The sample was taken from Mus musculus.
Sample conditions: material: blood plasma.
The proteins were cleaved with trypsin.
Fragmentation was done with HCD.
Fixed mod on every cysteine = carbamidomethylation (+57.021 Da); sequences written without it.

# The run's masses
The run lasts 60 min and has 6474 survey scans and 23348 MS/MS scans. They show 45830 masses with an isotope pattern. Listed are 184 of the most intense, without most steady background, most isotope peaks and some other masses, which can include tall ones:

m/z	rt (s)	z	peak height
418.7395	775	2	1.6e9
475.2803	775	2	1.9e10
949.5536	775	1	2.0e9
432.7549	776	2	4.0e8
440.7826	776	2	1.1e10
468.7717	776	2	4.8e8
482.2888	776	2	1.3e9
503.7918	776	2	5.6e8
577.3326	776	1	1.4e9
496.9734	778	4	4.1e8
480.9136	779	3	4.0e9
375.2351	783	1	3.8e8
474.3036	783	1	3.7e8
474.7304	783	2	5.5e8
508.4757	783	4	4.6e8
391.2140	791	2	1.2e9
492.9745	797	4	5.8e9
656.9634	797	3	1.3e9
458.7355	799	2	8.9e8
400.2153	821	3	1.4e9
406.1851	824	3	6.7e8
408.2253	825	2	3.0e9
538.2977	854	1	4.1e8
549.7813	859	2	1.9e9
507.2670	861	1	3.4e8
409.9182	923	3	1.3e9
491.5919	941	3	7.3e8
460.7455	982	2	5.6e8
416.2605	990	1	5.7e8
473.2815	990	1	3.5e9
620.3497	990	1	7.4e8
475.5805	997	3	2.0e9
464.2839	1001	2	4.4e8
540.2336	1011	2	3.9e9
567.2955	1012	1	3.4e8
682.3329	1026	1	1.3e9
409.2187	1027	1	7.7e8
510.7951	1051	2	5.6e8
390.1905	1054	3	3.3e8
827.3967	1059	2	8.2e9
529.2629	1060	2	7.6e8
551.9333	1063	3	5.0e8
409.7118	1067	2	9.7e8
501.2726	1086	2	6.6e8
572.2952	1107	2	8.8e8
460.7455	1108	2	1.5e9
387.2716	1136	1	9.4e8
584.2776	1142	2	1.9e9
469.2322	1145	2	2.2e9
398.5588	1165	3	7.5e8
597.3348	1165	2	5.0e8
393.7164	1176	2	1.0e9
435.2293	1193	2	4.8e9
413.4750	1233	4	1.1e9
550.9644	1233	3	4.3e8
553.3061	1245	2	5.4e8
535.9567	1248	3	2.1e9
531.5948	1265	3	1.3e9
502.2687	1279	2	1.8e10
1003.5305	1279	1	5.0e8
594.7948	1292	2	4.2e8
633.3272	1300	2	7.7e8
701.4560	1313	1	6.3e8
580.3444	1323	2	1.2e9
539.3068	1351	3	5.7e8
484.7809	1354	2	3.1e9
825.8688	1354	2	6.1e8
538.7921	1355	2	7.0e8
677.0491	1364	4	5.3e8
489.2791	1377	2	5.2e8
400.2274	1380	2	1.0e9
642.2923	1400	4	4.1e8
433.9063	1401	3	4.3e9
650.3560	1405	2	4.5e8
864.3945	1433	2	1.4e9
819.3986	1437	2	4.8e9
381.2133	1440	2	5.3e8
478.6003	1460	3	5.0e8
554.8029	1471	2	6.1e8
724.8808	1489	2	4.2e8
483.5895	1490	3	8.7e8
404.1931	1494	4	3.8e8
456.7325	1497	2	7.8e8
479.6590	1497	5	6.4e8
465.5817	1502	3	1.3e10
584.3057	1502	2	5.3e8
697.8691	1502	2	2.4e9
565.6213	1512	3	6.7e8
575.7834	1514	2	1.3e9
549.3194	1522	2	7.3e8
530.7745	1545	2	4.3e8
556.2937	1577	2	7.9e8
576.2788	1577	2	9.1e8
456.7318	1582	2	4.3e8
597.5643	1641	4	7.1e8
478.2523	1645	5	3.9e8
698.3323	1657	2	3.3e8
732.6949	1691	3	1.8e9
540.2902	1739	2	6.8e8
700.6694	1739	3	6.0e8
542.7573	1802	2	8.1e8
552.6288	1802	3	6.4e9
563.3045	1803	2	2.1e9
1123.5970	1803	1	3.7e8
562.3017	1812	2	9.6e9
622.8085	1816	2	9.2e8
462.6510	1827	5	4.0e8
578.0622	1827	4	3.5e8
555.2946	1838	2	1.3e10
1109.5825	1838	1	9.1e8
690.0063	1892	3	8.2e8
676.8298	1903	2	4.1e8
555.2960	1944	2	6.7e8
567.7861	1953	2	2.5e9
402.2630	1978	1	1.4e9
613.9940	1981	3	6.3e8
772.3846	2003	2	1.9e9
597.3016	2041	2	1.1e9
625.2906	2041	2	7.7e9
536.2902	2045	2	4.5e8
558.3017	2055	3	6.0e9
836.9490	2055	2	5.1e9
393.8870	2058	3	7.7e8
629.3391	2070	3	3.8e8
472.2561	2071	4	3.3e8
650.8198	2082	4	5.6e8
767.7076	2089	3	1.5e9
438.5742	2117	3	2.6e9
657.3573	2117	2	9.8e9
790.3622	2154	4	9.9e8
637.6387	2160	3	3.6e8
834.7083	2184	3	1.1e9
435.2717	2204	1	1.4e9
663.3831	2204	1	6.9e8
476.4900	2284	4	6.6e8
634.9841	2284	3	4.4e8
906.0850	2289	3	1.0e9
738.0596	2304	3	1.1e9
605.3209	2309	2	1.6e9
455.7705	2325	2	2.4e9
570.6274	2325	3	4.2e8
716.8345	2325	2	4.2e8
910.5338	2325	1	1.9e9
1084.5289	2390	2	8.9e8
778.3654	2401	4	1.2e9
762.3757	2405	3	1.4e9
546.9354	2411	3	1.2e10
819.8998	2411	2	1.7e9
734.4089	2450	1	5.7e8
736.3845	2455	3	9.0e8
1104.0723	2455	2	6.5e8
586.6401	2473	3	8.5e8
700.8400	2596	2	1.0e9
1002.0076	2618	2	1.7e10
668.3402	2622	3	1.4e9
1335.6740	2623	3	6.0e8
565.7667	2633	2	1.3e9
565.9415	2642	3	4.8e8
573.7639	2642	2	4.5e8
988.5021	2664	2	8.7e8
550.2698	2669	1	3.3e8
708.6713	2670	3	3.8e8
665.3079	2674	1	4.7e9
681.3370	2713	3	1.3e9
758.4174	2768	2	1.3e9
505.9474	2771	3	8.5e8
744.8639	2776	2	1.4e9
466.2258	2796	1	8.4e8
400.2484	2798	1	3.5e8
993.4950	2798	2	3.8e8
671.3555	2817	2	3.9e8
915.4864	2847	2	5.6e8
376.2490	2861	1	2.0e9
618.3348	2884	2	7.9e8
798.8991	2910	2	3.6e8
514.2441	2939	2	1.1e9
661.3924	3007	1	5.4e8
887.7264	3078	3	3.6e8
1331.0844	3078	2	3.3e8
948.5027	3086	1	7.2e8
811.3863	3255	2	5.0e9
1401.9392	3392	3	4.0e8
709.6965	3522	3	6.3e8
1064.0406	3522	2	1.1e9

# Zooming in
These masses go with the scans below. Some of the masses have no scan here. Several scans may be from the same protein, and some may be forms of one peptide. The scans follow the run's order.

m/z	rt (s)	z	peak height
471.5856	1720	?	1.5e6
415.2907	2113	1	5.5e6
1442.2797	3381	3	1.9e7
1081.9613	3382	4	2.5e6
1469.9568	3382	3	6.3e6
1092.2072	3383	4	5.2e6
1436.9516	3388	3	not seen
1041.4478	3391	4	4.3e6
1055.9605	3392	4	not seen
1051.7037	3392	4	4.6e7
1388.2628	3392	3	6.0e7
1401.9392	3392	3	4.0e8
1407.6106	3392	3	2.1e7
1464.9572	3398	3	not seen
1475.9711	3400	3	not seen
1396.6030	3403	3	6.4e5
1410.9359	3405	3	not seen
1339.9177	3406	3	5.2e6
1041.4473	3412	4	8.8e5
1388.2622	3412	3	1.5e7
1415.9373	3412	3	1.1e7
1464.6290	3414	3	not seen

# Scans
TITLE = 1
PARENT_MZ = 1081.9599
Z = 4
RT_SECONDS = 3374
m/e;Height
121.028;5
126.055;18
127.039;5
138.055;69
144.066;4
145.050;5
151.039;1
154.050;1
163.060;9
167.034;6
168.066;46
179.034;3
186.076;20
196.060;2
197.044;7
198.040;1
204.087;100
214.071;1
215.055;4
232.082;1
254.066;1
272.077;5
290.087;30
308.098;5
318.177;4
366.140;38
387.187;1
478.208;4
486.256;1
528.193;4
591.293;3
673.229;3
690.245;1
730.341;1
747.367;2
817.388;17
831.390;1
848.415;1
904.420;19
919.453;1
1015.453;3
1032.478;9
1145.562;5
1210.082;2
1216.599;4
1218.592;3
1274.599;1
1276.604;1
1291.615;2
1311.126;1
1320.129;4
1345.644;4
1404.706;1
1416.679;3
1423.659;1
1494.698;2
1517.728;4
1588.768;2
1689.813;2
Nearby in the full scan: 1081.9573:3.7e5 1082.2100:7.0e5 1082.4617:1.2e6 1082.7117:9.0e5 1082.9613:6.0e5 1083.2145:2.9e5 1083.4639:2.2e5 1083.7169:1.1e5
Identified fragments:
m/z 204.09: oxonium HexNAc
m/z 138.06: oxonium HexNAc fragment
m/z 168.07: oxonium HexNAc-2H2O
m/z 366.14: oxonium HexHexNAc
m/z 290.09: oxonium NeuGc-H2O
m/z 186.08: oxonium HexNAc-H2O
m/z 904.42: y8
m/z 817.39: y7
m/z 1032.48: y9
m/z 1145.56: y10
m/z 308.10: oxonium NeuGc
m/z 1216.60: y11
m/z 478.21: y4
m/z 1320.13: Y1++
m/z 1345.64: y12
m/z 144.07: oxonium HexNAc fragment
m/z 528.19: oxonium Hex2HexNAc
m/z 318.18: y3
m/z 1517.73: y14
m/z 1416.68: y13
m/z 1218.59: Y0++
m/z 591.29: y5
m/z 1015.45: y9-NH3
m/z 747.37: b7
m/z 1588.77: y15
m/z 1689.81: y16
m/z 1291.62: b13
m/z 387.19: b4
m/z 730.34: b7-NH3
m/z 848.42: b8
m/z 919.45: b9
m/z 486.26: b5
m/z 831.39: b8-NH3
m/z 1274.60: b13-NH3
m/z 1404.71: b14
Ranking:
1. SLGEVN(HexNAc3Hex6NeuGc1)FTATAEALQSPELCGNK	highly likely, 90%
Protein: Pregnancy zone protein (Pzp, Q61838)

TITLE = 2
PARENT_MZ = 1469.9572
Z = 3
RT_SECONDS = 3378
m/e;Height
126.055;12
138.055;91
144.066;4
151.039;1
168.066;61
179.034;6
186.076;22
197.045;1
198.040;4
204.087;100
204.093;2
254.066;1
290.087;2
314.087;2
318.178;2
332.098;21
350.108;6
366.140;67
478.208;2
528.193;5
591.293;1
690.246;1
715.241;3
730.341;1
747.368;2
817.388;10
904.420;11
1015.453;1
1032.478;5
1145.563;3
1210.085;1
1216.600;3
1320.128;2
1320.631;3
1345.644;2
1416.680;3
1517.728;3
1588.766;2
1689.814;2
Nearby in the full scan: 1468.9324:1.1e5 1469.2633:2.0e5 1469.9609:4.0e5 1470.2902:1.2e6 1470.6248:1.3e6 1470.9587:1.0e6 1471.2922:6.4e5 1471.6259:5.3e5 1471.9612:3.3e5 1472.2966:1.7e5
Identified fragments: none
Ranking: unknown

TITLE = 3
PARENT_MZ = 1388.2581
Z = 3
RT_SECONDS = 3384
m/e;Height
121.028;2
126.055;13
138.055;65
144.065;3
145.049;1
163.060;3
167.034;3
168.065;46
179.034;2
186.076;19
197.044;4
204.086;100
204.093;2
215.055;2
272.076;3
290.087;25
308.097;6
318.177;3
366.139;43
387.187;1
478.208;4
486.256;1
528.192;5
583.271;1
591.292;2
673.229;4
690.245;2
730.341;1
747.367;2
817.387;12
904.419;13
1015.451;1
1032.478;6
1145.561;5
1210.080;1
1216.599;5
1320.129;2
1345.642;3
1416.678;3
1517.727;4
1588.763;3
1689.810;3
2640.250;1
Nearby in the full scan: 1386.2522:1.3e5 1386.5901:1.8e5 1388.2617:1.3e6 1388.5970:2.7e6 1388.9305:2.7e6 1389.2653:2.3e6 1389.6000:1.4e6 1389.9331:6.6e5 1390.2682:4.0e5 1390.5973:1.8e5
Identified fragments: none
Ranking: no confident match

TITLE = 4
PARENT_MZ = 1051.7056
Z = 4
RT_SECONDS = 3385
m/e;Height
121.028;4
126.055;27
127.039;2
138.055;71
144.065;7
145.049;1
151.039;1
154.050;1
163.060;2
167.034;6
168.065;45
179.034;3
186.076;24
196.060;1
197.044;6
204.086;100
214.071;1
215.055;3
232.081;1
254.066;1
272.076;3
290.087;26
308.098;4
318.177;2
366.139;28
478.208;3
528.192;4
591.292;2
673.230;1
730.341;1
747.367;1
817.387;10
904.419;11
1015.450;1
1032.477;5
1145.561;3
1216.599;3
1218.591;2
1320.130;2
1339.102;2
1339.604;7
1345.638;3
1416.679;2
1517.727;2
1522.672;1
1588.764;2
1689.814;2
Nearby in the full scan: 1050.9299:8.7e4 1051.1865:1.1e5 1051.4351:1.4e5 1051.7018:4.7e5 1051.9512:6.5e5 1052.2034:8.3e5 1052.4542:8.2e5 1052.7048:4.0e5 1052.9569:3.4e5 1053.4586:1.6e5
Identified fragments:
m/z 204.09: oxonium HexNAc
m/z 138.06: oxonium HexNAc fragment
m/z 168.07: oxonium HexNAc-2H2O
m/z 366.14: oxonium HexHexNAc
m/z 290.09: oxonium NeuGc-H2O
m/z 186.08: oxonium HexNAc-H2O
m/z 904.42: y8
m/z 817.39: y7
m/z 144.07: oxonium HexNAc fragment
m/z 1032.48: y9
m/z 308.10: oxonium NeuGc
m/z 528.19: oxonium Hex2HexNAc
m/z 1145.56: y10
m/z 478.21: y4
m/z 1216.60: y11
m/z 1345.64: y12
m/z 1517.73: y14
m/z 1218.59: Y0++
m/z 1320.13: Y1++
m/z 318.18: y3
m/z 1416.68: y13
m/z 1588.76: y15
m/z 1689.81: y16
m/z 591.29: y5
m/z 1015.45: y9-NH3
m/z 747.37: b7
m/z 730.34: b7-NH3
Ranking:
1. SLGEVN(HexNAc4Hex4NeuGc1)FTATAEALQSPELCGNK	highly likely, 90%
Protein: Pregnancy zone protein (Pzp, Q61838)

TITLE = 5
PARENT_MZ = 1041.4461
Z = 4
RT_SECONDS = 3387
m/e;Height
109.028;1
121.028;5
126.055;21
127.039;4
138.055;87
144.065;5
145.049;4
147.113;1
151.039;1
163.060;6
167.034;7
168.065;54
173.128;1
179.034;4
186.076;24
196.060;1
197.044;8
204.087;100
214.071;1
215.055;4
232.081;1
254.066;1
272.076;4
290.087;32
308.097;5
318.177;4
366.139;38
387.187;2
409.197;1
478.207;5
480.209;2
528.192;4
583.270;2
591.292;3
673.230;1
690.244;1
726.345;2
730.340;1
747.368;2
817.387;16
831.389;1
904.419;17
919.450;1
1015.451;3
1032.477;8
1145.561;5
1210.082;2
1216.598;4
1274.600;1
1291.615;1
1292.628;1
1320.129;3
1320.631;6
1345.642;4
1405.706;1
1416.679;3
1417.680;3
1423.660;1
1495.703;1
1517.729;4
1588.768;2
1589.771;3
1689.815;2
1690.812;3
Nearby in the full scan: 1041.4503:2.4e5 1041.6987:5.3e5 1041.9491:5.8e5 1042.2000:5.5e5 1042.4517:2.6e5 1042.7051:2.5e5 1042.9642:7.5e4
Identified fragments: none
Ranking: unknown

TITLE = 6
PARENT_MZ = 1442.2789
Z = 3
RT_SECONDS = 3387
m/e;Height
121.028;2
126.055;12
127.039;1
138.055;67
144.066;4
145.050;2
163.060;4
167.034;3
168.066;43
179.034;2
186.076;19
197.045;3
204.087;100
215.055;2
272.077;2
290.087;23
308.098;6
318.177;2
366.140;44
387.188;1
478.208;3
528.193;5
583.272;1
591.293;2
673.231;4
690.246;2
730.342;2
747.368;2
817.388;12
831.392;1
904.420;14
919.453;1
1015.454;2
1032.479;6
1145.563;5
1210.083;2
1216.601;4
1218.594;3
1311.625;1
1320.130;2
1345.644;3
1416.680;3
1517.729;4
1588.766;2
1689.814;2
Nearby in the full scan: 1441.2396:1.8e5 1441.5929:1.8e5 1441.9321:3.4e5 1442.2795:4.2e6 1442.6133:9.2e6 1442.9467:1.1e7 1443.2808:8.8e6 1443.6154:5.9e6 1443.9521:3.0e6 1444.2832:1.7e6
Identified fragments:
m/z 204.09: oxonium HexNAc
m/z 138.06: oxonium HexNAc fragment
m/z 366.14: oxonium HexHexNAc
m/z 168.07: oxonium HexNAc-2H2O
m/z 290.09: oxonium NeuGc-H2O
m/z 186.08: oxonium HexNAc-H2O
m/z 904.42: y8
m/z 817.39: y7
m/z 308.10: oxonium NeuGc
m/z 1032.48: y9
m/z 528.19: oxonium Hex2HexNAc
m/z 1145.56: y10
m/z 1216.60: y11
m/z 144.07: oxonium HexNAc fragment
m/z 1517.73: y14
m/z 478.21: y4
m/z 1345.64: y12
m/z 1218.59: Y0++
m/z 1416.68: y13
m/z 1320.13: Y1++
m/z 318.18: y3
m/z 1689.81: y16
m/z 1588.77: y15
m/z 591.29: y5
m/z 747.37: b7
m/z 1015.45: y9-NH3
m/z 730.34: b7-NH3
m/z 387.19: b4
m/z 831.39: b8-NH3
m/z 583.27: b6-NH3
m/z 919.45: b9
Ranking:
1. SLGEVN(HexNAc3Hex6NeuGc1)FTATAEALQSPELCGNK	highly likely, 90%
Protein: Pregnancy zone protein (Pzp, Q61838)

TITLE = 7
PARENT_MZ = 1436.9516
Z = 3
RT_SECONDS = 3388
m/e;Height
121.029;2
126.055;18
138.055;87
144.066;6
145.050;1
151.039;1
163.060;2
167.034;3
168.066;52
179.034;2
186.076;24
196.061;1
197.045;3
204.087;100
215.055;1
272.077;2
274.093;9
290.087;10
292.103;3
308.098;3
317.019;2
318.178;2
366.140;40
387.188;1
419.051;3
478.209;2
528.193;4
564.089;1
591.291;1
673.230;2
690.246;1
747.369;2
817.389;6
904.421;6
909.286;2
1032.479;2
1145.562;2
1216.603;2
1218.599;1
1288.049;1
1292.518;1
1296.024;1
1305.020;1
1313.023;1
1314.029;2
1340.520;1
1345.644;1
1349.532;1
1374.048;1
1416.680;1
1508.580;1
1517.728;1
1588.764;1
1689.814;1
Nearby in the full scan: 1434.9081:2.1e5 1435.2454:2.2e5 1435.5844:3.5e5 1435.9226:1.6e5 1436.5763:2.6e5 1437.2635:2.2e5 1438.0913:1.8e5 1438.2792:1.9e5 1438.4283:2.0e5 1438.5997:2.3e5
Identified fragments: none
Ranking: no reliable match

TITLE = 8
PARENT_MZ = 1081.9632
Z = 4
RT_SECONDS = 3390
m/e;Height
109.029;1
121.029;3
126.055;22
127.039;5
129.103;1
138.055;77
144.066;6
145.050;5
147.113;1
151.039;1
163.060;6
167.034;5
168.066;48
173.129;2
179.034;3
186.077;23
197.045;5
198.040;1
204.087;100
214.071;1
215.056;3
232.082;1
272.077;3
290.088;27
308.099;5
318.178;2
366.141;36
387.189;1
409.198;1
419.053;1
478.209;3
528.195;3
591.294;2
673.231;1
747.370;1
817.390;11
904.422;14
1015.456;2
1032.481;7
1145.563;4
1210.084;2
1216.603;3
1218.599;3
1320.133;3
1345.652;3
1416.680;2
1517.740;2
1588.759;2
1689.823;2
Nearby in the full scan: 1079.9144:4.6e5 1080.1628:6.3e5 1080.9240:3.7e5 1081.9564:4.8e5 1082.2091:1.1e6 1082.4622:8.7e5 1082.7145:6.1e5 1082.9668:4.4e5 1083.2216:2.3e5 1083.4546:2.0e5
Identified fragments:
m/z 204.09: oxonium HexNAc
m/z 138.06: oxonium HexNAc fragment
m/z 168.07: oxonium HexNAc-2H2O
m/z 366.14: oxonium HexHexNAc
m/z 290.09: oxonium NeuGc-H2O
m/z 186.08: oxonium HexNAc-H2O
m/z 904.42: y8
m/z 817.39: y7
m/z 1032.48: y9
m/z 144.07: oxonium HexNAc fragment
m/z 308.10: oxonium NeuGc
m/z 1145.56: y10
m/z 528.20: oxonium Hex2HexNAc
m/z 1320.13: Y1++
m/z 478.21: y4
m/z 1345.65: y12
m/z 1216.60: y11
m/z 1218.60: Y0++
m/z 1416.68: y13
m/z 318.18: y3
m/z 1689.82: y16
m/z 1588.76: y15
m/z 1517.74: y14
m/z 591.29: y5
m/z 1015.46: y9-NH3
m/z 173.13: a2
m/z 387.19: b4
m/z 747.37: b7
m/z 129.10: y1-H2O
m/z 147.11: y1
m/z 409.20: y7++
Ranking:
1. SLGEVN(HexNAc3Hex6NeuGc1)FTATAEALQSPELCGNK	highly likely, 90%
Protein: Pregnancy zone protein (Pzp, Q61838)

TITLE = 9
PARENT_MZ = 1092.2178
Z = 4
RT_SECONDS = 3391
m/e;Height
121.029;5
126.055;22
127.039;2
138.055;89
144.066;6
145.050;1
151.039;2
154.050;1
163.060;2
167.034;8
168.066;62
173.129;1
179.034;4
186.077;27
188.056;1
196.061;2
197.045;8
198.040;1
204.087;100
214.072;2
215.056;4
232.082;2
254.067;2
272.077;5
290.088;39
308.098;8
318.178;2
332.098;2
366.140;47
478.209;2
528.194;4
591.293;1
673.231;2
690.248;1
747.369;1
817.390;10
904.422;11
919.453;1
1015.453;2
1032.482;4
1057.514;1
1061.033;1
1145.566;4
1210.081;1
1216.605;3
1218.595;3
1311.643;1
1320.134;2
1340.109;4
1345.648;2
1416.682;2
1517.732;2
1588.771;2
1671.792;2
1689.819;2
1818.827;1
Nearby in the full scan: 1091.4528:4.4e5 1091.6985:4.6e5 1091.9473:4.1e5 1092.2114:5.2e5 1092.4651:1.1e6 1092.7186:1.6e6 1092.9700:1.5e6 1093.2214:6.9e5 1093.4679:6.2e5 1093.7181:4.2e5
Identified fragments:
m/z 204.09: oxonium HexNAc
m/z 138.06: oxonium HexNAc fragment
m/z 168.07: oxonium HexNAc-2H2O
m/z 366.14: oxonium HexHexNAc
m/z 290.09: oxonium NeuGc-H2O
m/z 186.08: oxonium HexNAc-H2O
m/z 904.42: y8
m/z 817.39: y7
m/z 308.10: oxonium NeuGc
m/z 144.07: oxonium HexNAc fragment
m/z 528.19: oxonium Hex2HexNAc
m/z 1032.48: y9
m/z 1145.57: y10
m/z 1216.61: y11
m/z 1218.60: Y0++
m/z 478.21: y4
m/z 1689.82: y16
m/z 1345.65: y12
m/z 1671.79: y16-H2O
m/z 318.18: y3
m/z 1517.73: y14
m/z 1320.13: Y1++
m/z 1588.77: y15
m/z 1015.45: y9-NH3
m/z 1416.68: y13
m/z 747.37: b7
m/z 591.29: y5
m/z 173.13: a2
m/z 919.45: b9
Ranking:
1. SLGEVN(HexNAc4Hex5NeuGc1)FTATAEALQSPELCGNK	highly likely, 90%
Protein: Pregnancy zone protein (Pzp, Q61838)

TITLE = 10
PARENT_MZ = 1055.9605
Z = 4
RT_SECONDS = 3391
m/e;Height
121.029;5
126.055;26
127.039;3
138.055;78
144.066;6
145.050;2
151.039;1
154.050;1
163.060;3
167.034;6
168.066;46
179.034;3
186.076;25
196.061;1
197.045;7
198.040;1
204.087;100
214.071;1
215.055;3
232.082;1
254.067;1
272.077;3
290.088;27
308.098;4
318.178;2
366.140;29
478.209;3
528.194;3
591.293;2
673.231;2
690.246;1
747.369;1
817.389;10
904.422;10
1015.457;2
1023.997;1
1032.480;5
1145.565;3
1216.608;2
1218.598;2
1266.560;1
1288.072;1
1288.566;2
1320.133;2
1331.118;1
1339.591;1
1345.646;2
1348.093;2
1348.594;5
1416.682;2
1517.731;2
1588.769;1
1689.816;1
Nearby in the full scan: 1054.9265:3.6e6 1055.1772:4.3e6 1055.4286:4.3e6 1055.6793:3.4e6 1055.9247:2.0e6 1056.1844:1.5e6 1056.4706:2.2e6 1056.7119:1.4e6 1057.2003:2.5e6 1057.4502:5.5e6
Identified fragments:
m/z 204.09: oxonium HexNAc
m/z 138.06: oxonium HexNAc fragment
m/z 168.07: oxonium HexNAc-2H2O
m/z 366.14: oxonium HexHexNAc
m/z 186.08: oxonium HexNAc-H2O
m/z 904.42: y8
m/z 817.39: y7
m/z 144.07: oxonium HexNAc fragment
m/z 1032.48: y9
m/z 528.19: oxonium Hex2HexNAc
m/z 1145.57: y10
m/z 478.21: y4
m/z 1345.65: y12
m/z 1216.61: y11
m/z 1320.13: Y1++
m/z 318.18: y3
m/z 1517.73: y14
m/z 1218.60: Y0++
m/z 591.29: y5
m/z 1416.68: y13
m/z 1015.46: y9-NH3
m/z 1689.82: y16
m/z 1588.77: y15
m/z 747.37: b7
Ranking:
1. SLGEVNFTATAEALQSPELCGNK carrying about 1785 Da of N-glycan of unsettled composition	highly likely, 90%
Protein: Pregnancy zone protein (Pzp, Q61838)

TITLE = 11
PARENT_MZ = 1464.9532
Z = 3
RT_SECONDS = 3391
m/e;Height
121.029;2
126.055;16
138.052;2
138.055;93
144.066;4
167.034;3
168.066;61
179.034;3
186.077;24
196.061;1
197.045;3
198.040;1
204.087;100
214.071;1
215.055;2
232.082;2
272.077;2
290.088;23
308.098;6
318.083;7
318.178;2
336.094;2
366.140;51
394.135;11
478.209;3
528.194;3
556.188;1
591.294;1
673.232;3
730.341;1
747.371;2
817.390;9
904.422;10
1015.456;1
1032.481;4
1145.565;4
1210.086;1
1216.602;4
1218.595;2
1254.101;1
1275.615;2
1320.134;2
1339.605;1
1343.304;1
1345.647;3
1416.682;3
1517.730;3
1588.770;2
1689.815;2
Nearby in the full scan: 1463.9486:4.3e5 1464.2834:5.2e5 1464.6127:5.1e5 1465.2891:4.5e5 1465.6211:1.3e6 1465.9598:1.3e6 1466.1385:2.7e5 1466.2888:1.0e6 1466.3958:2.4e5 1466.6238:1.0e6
Identified fragments:
m/z 204.09: oxonium HexNAc
m/z 138.06: oxonium HexNAc fragment
m/z 168.07: oxonium HexNAc-2H2O
m/z 366.14: oxonium HexHexNAc
m/z 186.08: oxonium HexNAc-H2O
m/z 904.42: y8
m/z 817.39: y7
m/z 1032.48: y9
m/z 144.07: oxonium HexNAc fragment
m/z 1216.60: y11
m/z 1145.57: y10
m/z 528.19: oxonium Hex2HexNAc
m/z 1517.73: y14
m/z 1345.65: y12
m/z 478.21: y4
m/z 1416.68: y13
m/z 1689.82: y16
m/z 318.18: y3
m/z 1218.60: Y0++
m/z 1588.77: y15
m/z 1320.13: Y1++
m/z 747.37: b7
m/z 591.29: y5
m/z 730.34: b7-NH3
m/z 1015.46: y9-NH3
Ranking:
1. SLGEVNFTATAEALQSPELCGNK plus an N-glycan near 1955 Da; its composition is open, taking the precursor as the M+2 isotope peak	highly likely, 90%
Protein: Pregnancy zone protein (Pzp, Q61838)

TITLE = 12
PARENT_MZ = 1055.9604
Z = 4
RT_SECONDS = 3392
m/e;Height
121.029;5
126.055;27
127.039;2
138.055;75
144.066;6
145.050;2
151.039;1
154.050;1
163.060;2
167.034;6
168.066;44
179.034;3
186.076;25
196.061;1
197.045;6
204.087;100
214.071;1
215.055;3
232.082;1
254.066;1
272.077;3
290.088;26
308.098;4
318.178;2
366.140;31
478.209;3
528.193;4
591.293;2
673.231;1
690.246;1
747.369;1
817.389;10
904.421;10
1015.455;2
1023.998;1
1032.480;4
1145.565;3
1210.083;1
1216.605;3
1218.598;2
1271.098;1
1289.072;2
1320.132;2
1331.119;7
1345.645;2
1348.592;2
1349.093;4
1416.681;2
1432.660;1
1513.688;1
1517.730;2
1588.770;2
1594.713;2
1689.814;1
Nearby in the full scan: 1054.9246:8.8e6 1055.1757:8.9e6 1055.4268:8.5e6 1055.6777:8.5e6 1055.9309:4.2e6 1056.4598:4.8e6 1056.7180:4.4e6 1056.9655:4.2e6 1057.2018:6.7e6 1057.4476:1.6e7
Identified fragments:
m/z 204.09: oxonium HexNAc
m/z 138.06: oxonium HexNAc fragment
m/z 168.07: oxonium HexNAc-2H2O
m/z 366.14: oxonium HexHexNAc
m/z 186.08: oxonium HexNAc-H2O
m/z 904.42: y8
m/z 817.39: y7
m/z 144.07: oxonium HexNAc fragment
m/z 1032.48: y9
m/z 528.19: oxonium Hex2HexNAc
m/z 1145.57: y10
m/z 478.21: y4
m/z 1216.61: y11
m/z 1218.60: Y0++
m/z 318.18: y3
m/z 1345.65: y12
m/z 1517.73: y14
m/z 1320.13: Y1++
m/z 1015.46: y9-NH3
m/z 1416.68: y13
m/z 591.29: y5
m/z 1588.77: y15
m/z 747.37: b7
m/z 1689.81: y16
Ranking:
1. SLGEVNFTATAEALQSPELCGNK carrying about 1785 Da of N-glycan of unsettled composition	highly likely, 90%
Protein: Pregnancy zone protein (Pzp, Q61838)

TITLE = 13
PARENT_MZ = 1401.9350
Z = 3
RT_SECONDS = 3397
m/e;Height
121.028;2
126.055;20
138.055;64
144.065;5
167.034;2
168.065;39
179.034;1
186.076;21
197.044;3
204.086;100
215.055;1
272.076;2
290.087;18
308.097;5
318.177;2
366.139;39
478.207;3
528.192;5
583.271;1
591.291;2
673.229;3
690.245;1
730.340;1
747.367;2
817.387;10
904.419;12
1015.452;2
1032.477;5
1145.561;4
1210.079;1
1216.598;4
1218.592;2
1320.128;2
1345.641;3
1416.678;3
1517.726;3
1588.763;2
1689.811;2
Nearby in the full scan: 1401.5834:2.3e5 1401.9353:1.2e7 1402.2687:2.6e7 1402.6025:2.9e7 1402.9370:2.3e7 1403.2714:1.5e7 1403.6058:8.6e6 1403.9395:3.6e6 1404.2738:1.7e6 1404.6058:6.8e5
Identified fragments:
m/z 204.09: oxonium HexNAc
m/z 138.06: oxonium HexNAc fragment
m/z 366.14: oxonium HexHexNAc
m/z 168.07: oxonium HexNAc-2H2O
m/z 186.08: oxonium HexNAc-H2O
m/z 290.09: oxonium NeuGc-H2O
m/z 904.42: y8
m/z 817.39: y7
m/z 144.07: oxonium HexNAc fragment
m/z 308.10: oxonium NeuGc
m/z 528.19: oxonium Hex2HexNAc
m/z 1032.48: y9
m/z 1145.56: y10
m/z 1216.60: y11
m/z 478.21: y4
m/z 1517.73: y14
m/z 1345.64: y12
m/z 1416.68: y13
m/z 1218.59: Y0++
m/z 318.18: y3
m/z 1689.81: y16
m/z 1588.76: y15
m/z 747.37: b7
m/z 591.29: y5
m/z 1320.13: Y1++
m/z 1015.45: y9-NH3
m/z 730.34: b7-NH3
m/z 583.27: b6-NH3
Ranking:
1. SLGEVN(HexNAc4Hex4NeuGc1)FTATAEALQSPELCGNK	highly likely, 90%
Protein: Pregnancy zone protein (Pzp, Q61838)

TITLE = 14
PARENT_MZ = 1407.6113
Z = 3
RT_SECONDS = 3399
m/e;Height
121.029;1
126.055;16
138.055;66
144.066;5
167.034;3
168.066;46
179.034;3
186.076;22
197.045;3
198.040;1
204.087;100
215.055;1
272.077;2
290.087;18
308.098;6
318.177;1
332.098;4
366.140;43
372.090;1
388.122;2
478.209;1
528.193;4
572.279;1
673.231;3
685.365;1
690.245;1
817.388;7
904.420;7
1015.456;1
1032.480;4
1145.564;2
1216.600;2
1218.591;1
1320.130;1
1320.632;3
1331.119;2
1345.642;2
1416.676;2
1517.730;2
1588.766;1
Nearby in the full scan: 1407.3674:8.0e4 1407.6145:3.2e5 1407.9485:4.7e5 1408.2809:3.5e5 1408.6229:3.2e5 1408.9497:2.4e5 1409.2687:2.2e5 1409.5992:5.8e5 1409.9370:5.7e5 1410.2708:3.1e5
Identified fragments:
m/z 204.09: oxonium HexNAc
m/z 138.06: oxonium HexNAc fragment
m/z 168.07: oxonium HexNAc-2H2O
m/z 366.14: oxonium HexHexNAc
m/z 186.08: oxonium HexNAc-H2O
m/z 904.42: y8
m/z 817.39: y7
m/z 144.07: oxonium HexNAc fragment
m/z 528.19: oxonium Hex2HexNAc
m/z 1032.48: y9
m/z 1320.63: Y1++ isotope
m/z 1145.56: y10
m/z 1216.60: y11
m/z 1517.73: y14
m/z 1345.64: y12
m/z 1416.68: y13
m/z 1218.59: Y0++
m/z 478.21: y4
m/z 1320.13: Y1++
m/z 1015.46: y9-NH3
m/z 1588.77: y15
m/z 318.18: y3
Ranking:
1. SLGEVNFTATAEALQSPELCGNK carrying about 1785 Da of N-glycan of unsettled composition	highly likely, 90%
Protein: Pregnancy zone protein (Pzp, Q61838)

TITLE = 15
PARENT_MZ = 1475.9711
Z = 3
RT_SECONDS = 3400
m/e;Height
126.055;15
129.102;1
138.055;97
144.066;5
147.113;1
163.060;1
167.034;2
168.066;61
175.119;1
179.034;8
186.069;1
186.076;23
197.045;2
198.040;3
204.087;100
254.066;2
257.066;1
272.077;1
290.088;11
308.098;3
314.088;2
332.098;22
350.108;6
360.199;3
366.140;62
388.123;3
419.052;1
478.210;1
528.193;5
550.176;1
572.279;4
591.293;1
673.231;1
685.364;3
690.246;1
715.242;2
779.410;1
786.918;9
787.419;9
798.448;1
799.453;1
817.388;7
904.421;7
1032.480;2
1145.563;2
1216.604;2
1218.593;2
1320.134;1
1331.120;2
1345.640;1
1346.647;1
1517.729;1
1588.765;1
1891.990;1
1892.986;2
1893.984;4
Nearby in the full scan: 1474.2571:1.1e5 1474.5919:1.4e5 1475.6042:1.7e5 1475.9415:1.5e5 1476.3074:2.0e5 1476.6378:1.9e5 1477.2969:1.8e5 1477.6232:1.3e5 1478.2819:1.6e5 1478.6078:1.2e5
Identified fragments:
m/z 204.09: oxonium HexNAc
m/z 138.06: oxonium HexNAc fragment
m/z 366.14: oxonium HexHexNAc
m/z 168.07: oxonium HexNAc-2H2O
m/z 186.08: oxonium HexNAc-H2O
m/z 904.42: y8
m/z 817.39: y7
m/z 528.19: oxonium Hex2HexNAc
m/z 144.07: oxonium HexNAc fragment
m/z 1145.56: y10
m/z 1032.48: y9
m/z 1216.60: y11
m/z 1218.59: Y0++
m/z 1517.73: y14
m/z 147.11: y1
m/z 1346.65: y12 isotope
m/z 1345.64: y12
m/z 1588.77: y15
m/z 478.21: y4
m/z 1320.13: Y1++
m/z 591.29: y5
m/z 129.10: y1-H2O
Ranking:
1. SLGEVNFTATAEALQSPELCGNK with an N-glycan of about 1988 Da, composition not settled, taking the precursor as the M+2 isotope peak	highly likely, 90%
Protein: Pregnancy zone protein (Pzp, Q61838)

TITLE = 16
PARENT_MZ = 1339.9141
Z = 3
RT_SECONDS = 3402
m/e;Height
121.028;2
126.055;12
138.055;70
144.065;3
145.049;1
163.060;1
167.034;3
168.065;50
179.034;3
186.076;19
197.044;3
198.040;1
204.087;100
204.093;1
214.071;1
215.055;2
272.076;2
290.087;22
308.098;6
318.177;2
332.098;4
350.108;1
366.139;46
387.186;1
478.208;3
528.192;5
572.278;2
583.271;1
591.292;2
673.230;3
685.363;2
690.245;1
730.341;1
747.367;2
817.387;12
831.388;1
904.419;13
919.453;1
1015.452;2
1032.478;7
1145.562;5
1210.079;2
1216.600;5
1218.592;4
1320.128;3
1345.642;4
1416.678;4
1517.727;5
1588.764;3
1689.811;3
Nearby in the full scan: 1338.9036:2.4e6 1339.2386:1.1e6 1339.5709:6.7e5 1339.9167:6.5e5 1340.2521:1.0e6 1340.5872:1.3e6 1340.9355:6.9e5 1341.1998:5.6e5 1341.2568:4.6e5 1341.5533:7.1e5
Identified fragments:
m/z 204.09: oxonium HexNAc
m/z 138.06: oxonium HexNAc fragment
m/z 168.07: oxonium HexNAc-2H2O
m/z 366.14: oxonium HexHexNAc
m/z 186.08: oxonium HexNAc-H2O
m/z 904.42: y8
m/z 817.39: y7
m/z 1032.48: y9
m/z 528.19: oxonium Hex2HexNAc
m/z 1145.56: y10
m/z 1216.60: y11
m/z 1517.73: y14
m/z 1218.59: Y0++
m/z 1345.64: y12
m/z 1416.68: y13
m/z 1588.76: y15
m/z 144.07: oxonium HexNAc fragment
m/z 1689.81: y16
m/z 478.21: y4
m/z 1320.13: Y1++
m/z 318.18: y3
m/z 747.37: b7
m/z 591.29: y5
m/z 1015.45: y9-NH3
m/z 730.34: b7-NH3
m/z 583.27: b6-NH3
m/z 387.19: b4
m/z 831.39: b8-NH3
m/z 919.45: b9
Ranking:
1. SLGEVNFTATAEALQSPELCGNK plus an N-glycan near 1582 Da; its composition is open	highly likely, 90%
Protein: Pregnancy zone protein (Pzp, Q61838)

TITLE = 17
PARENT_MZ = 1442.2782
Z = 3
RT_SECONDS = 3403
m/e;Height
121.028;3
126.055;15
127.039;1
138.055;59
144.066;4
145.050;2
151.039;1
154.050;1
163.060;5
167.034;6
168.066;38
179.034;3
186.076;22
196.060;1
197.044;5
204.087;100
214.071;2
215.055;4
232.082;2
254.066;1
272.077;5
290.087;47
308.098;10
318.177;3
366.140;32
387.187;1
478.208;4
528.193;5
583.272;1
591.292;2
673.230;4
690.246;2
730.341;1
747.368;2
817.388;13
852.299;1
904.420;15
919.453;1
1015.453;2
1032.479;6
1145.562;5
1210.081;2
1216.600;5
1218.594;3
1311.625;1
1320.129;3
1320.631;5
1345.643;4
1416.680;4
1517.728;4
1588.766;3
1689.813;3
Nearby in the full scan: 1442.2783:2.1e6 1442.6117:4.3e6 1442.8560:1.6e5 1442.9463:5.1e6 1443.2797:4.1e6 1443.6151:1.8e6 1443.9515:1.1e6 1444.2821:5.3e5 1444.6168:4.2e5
Identified fragments:
m/z 204.09: oxonium HexNAc
m/z 138.06: oxonium HexNAc fragment
m/z 290.09: oxonium NeuGc-H2O
m/z 168.07: oxonium HexNAc-2H2O
m/z 366.14: oxonium HexHexNAc
m/z 186.08: oxonium HexNAc-H2O
m/z 904.42: y8
m/z 817.39: y7
m/z 308.10: oxonium NeuGc
m/z 1032.48: y9
m/z 528.19: oxonium Hex2HexNAc
m/z 1320.63: Y1++ isotope
m/z 1216.60: y11
m/z 1145.56: y10
m/z 144.07: oxonium HexNAc fragment
m/z 1416.68: y13
m/z 1517.73: y14
m/z 1345.64: y12
m/z 478.21: y4
m/z 1218.59: Y0++
m/z 1689.81: y16
m/z 1320.13: Y1++
m/z 1588.77: y15
m/z 318.18: y3
m/z 747.37: b7
m/z 591.29: y5
m/z 1015.45: y9-NH3
m/z 730.34: b7-NH3
m/z 387.19: b4
m/z 919.45: b9
m/z 583.27: b6-NH3
Ranking:
1. SLGEVN(HexNAc3Hex6NeuGc1)FTATAEALQSPELCGNK	highly likely, 90%
Protein: Pregnancy zone protein (Pzp, Q61838)

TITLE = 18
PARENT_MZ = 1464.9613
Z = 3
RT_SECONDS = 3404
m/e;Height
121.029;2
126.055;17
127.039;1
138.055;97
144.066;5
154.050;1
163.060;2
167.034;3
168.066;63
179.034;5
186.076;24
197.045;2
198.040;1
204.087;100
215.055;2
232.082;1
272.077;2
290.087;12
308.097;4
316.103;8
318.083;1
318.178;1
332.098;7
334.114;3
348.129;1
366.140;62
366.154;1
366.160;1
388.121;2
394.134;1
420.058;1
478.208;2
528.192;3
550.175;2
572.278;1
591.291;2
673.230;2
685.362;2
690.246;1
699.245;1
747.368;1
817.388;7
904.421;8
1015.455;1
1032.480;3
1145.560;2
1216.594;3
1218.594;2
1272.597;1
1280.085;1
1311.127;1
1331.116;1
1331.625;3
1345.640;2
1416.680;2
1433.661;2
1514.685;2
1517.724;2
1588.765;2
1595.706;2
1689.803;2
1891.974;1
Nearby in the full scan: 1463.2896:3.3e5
Identified fragments: none
Ranking: unassigned

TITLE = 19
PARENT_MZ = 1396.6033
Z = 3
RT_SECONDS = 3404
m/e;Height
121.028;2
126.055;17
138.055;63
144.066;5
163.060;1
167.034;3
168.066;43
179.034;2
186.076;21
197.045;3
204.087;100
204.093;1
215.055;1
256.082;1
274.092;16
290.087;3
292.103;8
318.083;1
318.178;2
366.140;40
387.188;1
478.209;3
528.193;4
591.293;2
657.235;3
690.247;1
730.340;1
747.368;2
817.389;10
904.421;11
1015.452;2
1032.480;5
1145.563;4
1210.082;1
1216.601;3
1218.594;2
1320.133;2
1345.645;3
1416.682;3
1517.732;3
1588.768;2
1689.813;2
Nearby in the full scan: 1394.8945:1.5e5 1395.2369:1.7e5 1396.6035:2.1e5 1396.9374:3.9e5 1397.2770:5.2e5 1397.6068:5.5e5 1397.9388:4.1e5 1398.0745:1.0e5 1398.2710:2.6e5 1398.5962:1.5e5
Identified fragments:
m/z 204.09: oxonium HexNAc
m/z 138.06: oxonium HexNAc fragment
m/z 168.07: oxonium HexNAc-2H2O
m/z 366.14: oxonium HexHexNAc
m/z 186.08: oxonium HexNAc-H2O
m/z 274.09: oxonium NeuAc-H2O
m/z 904.42: y8
m/z 817.39: y7
m/z 292.10: oxonium NeuAc
m/z 144.07: oxonium HexNAc fragment
m/z 1032.48: y9
m/z 528.19: oxonium Hex2HexNAc
m/z 1145.56: y10
m/z 1216.60: y11
m/z 1345.65: y12
m/z 1517.73: y14
m/z 657.24: oxonium HexHexNAcNeuAc
m/z 478.21: y4
m/z 1416.68: y13
m/z 1588.77: y15
m/z 1320.13: Y1++
m/z 1689.81: y16
m/z 1218.59: Y0++
m/z 318.18: y3
m/z 747.37: b7
m/z 591.29: y5
m/z 1015.45: y9-NH3
m/z 387.19: b4
m/z 730.34: b7-NH3
Ranking:
1. SLGEVN(HexNAc4Hex4NeuAc1)FTATAEALQSPELCGNK	highly likely, 90%
Protein: Pregnancy zone protein (Pzp, Q61838)

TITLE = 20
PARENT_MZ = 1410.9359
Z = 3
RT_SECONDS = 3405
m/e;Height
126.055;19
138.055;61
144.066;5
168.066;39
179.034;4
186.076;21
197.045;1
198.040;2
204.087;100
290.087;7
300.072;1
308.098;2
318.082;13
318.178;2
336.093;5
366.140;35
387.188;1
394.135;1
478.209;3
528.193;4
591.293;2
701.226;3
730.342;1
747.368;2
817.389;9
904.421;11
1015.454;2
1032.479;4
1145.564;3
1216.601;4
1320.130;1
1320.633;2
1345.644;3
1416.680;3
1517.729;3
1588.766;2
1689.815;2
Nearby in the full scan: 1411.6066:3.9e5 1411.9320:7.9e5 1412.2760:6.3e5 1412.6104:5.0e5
Identified fragments: none
Ranking: no peptide assigned

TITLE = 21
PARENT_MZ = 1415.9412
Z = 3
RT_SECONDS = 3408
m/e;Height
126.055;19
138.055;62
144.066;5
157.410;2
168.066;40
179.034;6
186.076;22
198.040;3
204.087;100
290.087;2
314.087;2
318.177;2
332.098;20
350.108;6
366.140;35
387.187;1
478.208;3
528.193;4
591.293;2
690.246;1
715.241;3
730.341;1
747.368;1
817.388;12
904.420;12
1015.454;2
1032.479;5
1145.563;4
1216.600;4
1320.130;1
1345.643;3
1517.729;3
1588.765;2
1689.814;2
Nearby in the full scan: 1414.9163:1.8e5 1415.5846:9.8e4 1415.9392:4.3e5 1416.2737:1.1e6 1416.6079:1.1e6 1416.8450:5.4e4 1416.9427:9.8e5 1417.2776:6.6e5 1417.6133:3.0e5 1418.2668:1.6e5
Identified fragments: none
Ranking: no confident match

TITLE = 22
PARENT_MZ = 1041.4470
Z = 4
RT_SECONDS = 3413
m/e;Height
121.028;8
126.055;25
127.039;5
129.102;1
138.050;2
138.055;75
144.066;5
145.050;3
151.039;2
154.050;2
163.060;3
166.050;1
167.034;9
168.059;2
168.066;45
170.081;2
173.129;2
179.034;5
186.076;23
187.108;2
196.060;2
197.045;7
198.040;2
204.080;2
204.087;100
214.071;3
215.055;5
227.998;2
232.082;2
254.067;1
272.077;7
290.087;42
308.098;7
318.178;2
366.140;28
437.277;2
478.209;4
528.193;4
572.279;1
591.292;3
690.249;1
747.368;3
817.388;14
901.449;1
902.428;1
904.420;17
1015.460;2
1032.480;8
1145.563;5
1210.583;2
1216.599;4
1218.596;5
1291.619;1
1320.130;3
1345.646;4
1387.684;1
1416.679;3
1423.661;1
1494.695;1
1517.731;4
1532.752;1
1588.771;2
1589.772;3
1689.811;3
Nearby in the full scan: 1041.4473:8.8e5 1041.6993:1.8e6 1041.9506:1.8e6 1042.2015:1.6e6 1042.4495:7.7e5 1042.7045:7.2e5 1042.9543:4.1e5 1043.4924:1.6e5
Identified fragments:
m/z 204.09: oxonium HexNAc
m/z 138.06: oxonium HexNAc fragment
m/z 168.07: oxonium HexNAc-2H2O
m/z 290.09: oxonium NeuGc-H2O
m/z 366.14: oxonium HexHexNAc
m/z 186.08: oxonium HexNAc-H2O
m/z 904.42: y8
m/z 817.39: y7
m/z 1032.48: y9
m/z 308.10: oxonium NeuGc
m/z 144.07: oxonium HexNAc fragment
m/z 1218.60: Y0++
m/z 1145.56: y10
m/z 1216.60: y11
m/z 528.19: oxonium Hex2HexNAc
m/z 1345.65: y12
m/z 478.21: y4
m/z 1517.73: y14
m/z 1320.13: Y1++
m/z 1416.68: y13
m/z 1589.77: y15 isotope
m/z 1689.81: y16
m/z 591.29: y5
m/z 747.37: b7
m/z 1015.46: y9-NH3
m/z 173.13: a2
m/z 1588.77: y15
m/z 318.18: y3
m/z 1291.62: b13
m/z 129.10: y1-H2O
m/z 901.45: b9-H2O
m/z 902.43: b9-NH3
m/z 1387.68: b14-NH3
m/z 1532.75: b15
Ranking:
1. SLGEVN(HexNAc3Hex5NeuGc1)FTATAEALQSPELCGNK	highly likely, 90%
Protein: Pregnancy zone protein (Pzp, Q61838)

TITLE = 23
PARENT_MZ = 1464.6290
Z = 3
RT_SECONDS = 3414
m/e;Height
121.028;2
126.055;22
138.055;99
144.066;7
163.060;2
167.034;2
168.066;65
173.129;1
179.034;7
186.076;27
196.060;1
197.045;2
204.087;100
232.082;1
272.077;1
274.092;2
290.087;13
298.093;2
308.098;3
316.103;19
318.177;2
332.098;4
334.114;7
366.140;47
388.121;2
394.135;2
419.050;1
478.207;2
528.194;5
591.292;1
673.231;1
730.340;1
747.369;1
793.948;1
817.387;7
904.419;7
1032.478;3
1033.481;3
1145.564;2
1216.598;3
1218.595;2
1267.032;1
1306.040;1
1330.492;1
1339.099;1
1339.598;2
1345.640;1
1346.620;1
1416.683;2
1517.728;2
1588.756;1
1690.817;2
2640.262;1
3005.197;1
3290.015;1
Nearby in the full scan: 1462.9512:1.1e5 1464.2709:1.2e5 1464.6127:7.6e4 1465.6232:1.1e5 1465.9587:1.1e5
Identified fragments: none
Ranking: no peptide assigned

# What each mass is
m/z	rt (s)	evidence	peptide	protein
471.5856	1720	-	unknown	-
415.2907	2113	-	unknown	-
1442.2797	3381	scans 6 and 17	SLGEVN(HexNAc3Hex6NeuGc1)FTATAEALQSPELCGNK	Pzp
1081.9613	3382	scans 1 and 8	SLGEVN(HexNAc3Hex6NeuGc1)FTATAEALQSPELCGNK	Pzp
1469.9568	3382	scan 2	unknown	-
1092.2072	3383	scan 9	SLGEVN(HexNAc4Hex5NeuGc1)FTATAEALQSPELCGNK	Pzp
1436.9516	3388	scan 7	unknown	-
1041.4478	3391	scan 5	unknown	-
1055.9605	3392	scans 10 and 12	SLGEVNFTATAEALQSPELCGNK, glycosylated (about 1785 Da of glycan, composition uncertain)	Pzp
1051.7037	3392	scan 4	SLGEVN(HexNAc4Hex4NeuGc1)FTATAEALQSPELCGNK	Pzp
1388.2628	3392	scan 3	unknown	-
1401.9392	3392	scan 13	SLGEVN(HexNAc4Hex4NeuGc1)FTATAEALQSPELCGNK	Pzp
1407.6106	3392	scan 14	SLGEVNFTATAEALQSPELCGNK plus an N-glycan near 1785 Da; its composition is open	Pzp
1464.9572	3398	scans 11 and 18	SLGEVNFTATAEALQSPELCGNK with an N-glycan of about 1955 Da, composition not settled, taking the precursor as the M+2 isotope peak	Pzp
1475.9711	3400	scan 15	SLGEVNFTATAEALQSPELCGNK carrying about 1988 Da of N-glycan of unsettled composition, taking the precursor as the M+2 isotope peak	Pzp
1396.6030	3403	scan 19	SLGEVN(HexNAc4Hex4NeuAc1)FTATAEALQSPELCGNK	Pzp
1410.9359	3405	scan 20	unknown	-
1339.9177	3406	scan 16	SLGEVNFTATAEALQSPELCGNK plus an N-glycan near 1582 Da; its composition is open	Pzp
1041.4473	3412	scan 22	SLGEVN(HexNAc3Hex5NeuGc1)FTATAEALQSPELCGNK	Pzp
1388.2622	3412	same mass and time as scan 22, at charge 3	SLGEVN(HexNAc3Hex5NeuGc1)FTATAEALQSPELCGNK	Pzp
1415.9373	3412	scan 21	unknown	-
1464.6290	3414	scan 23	unknown	-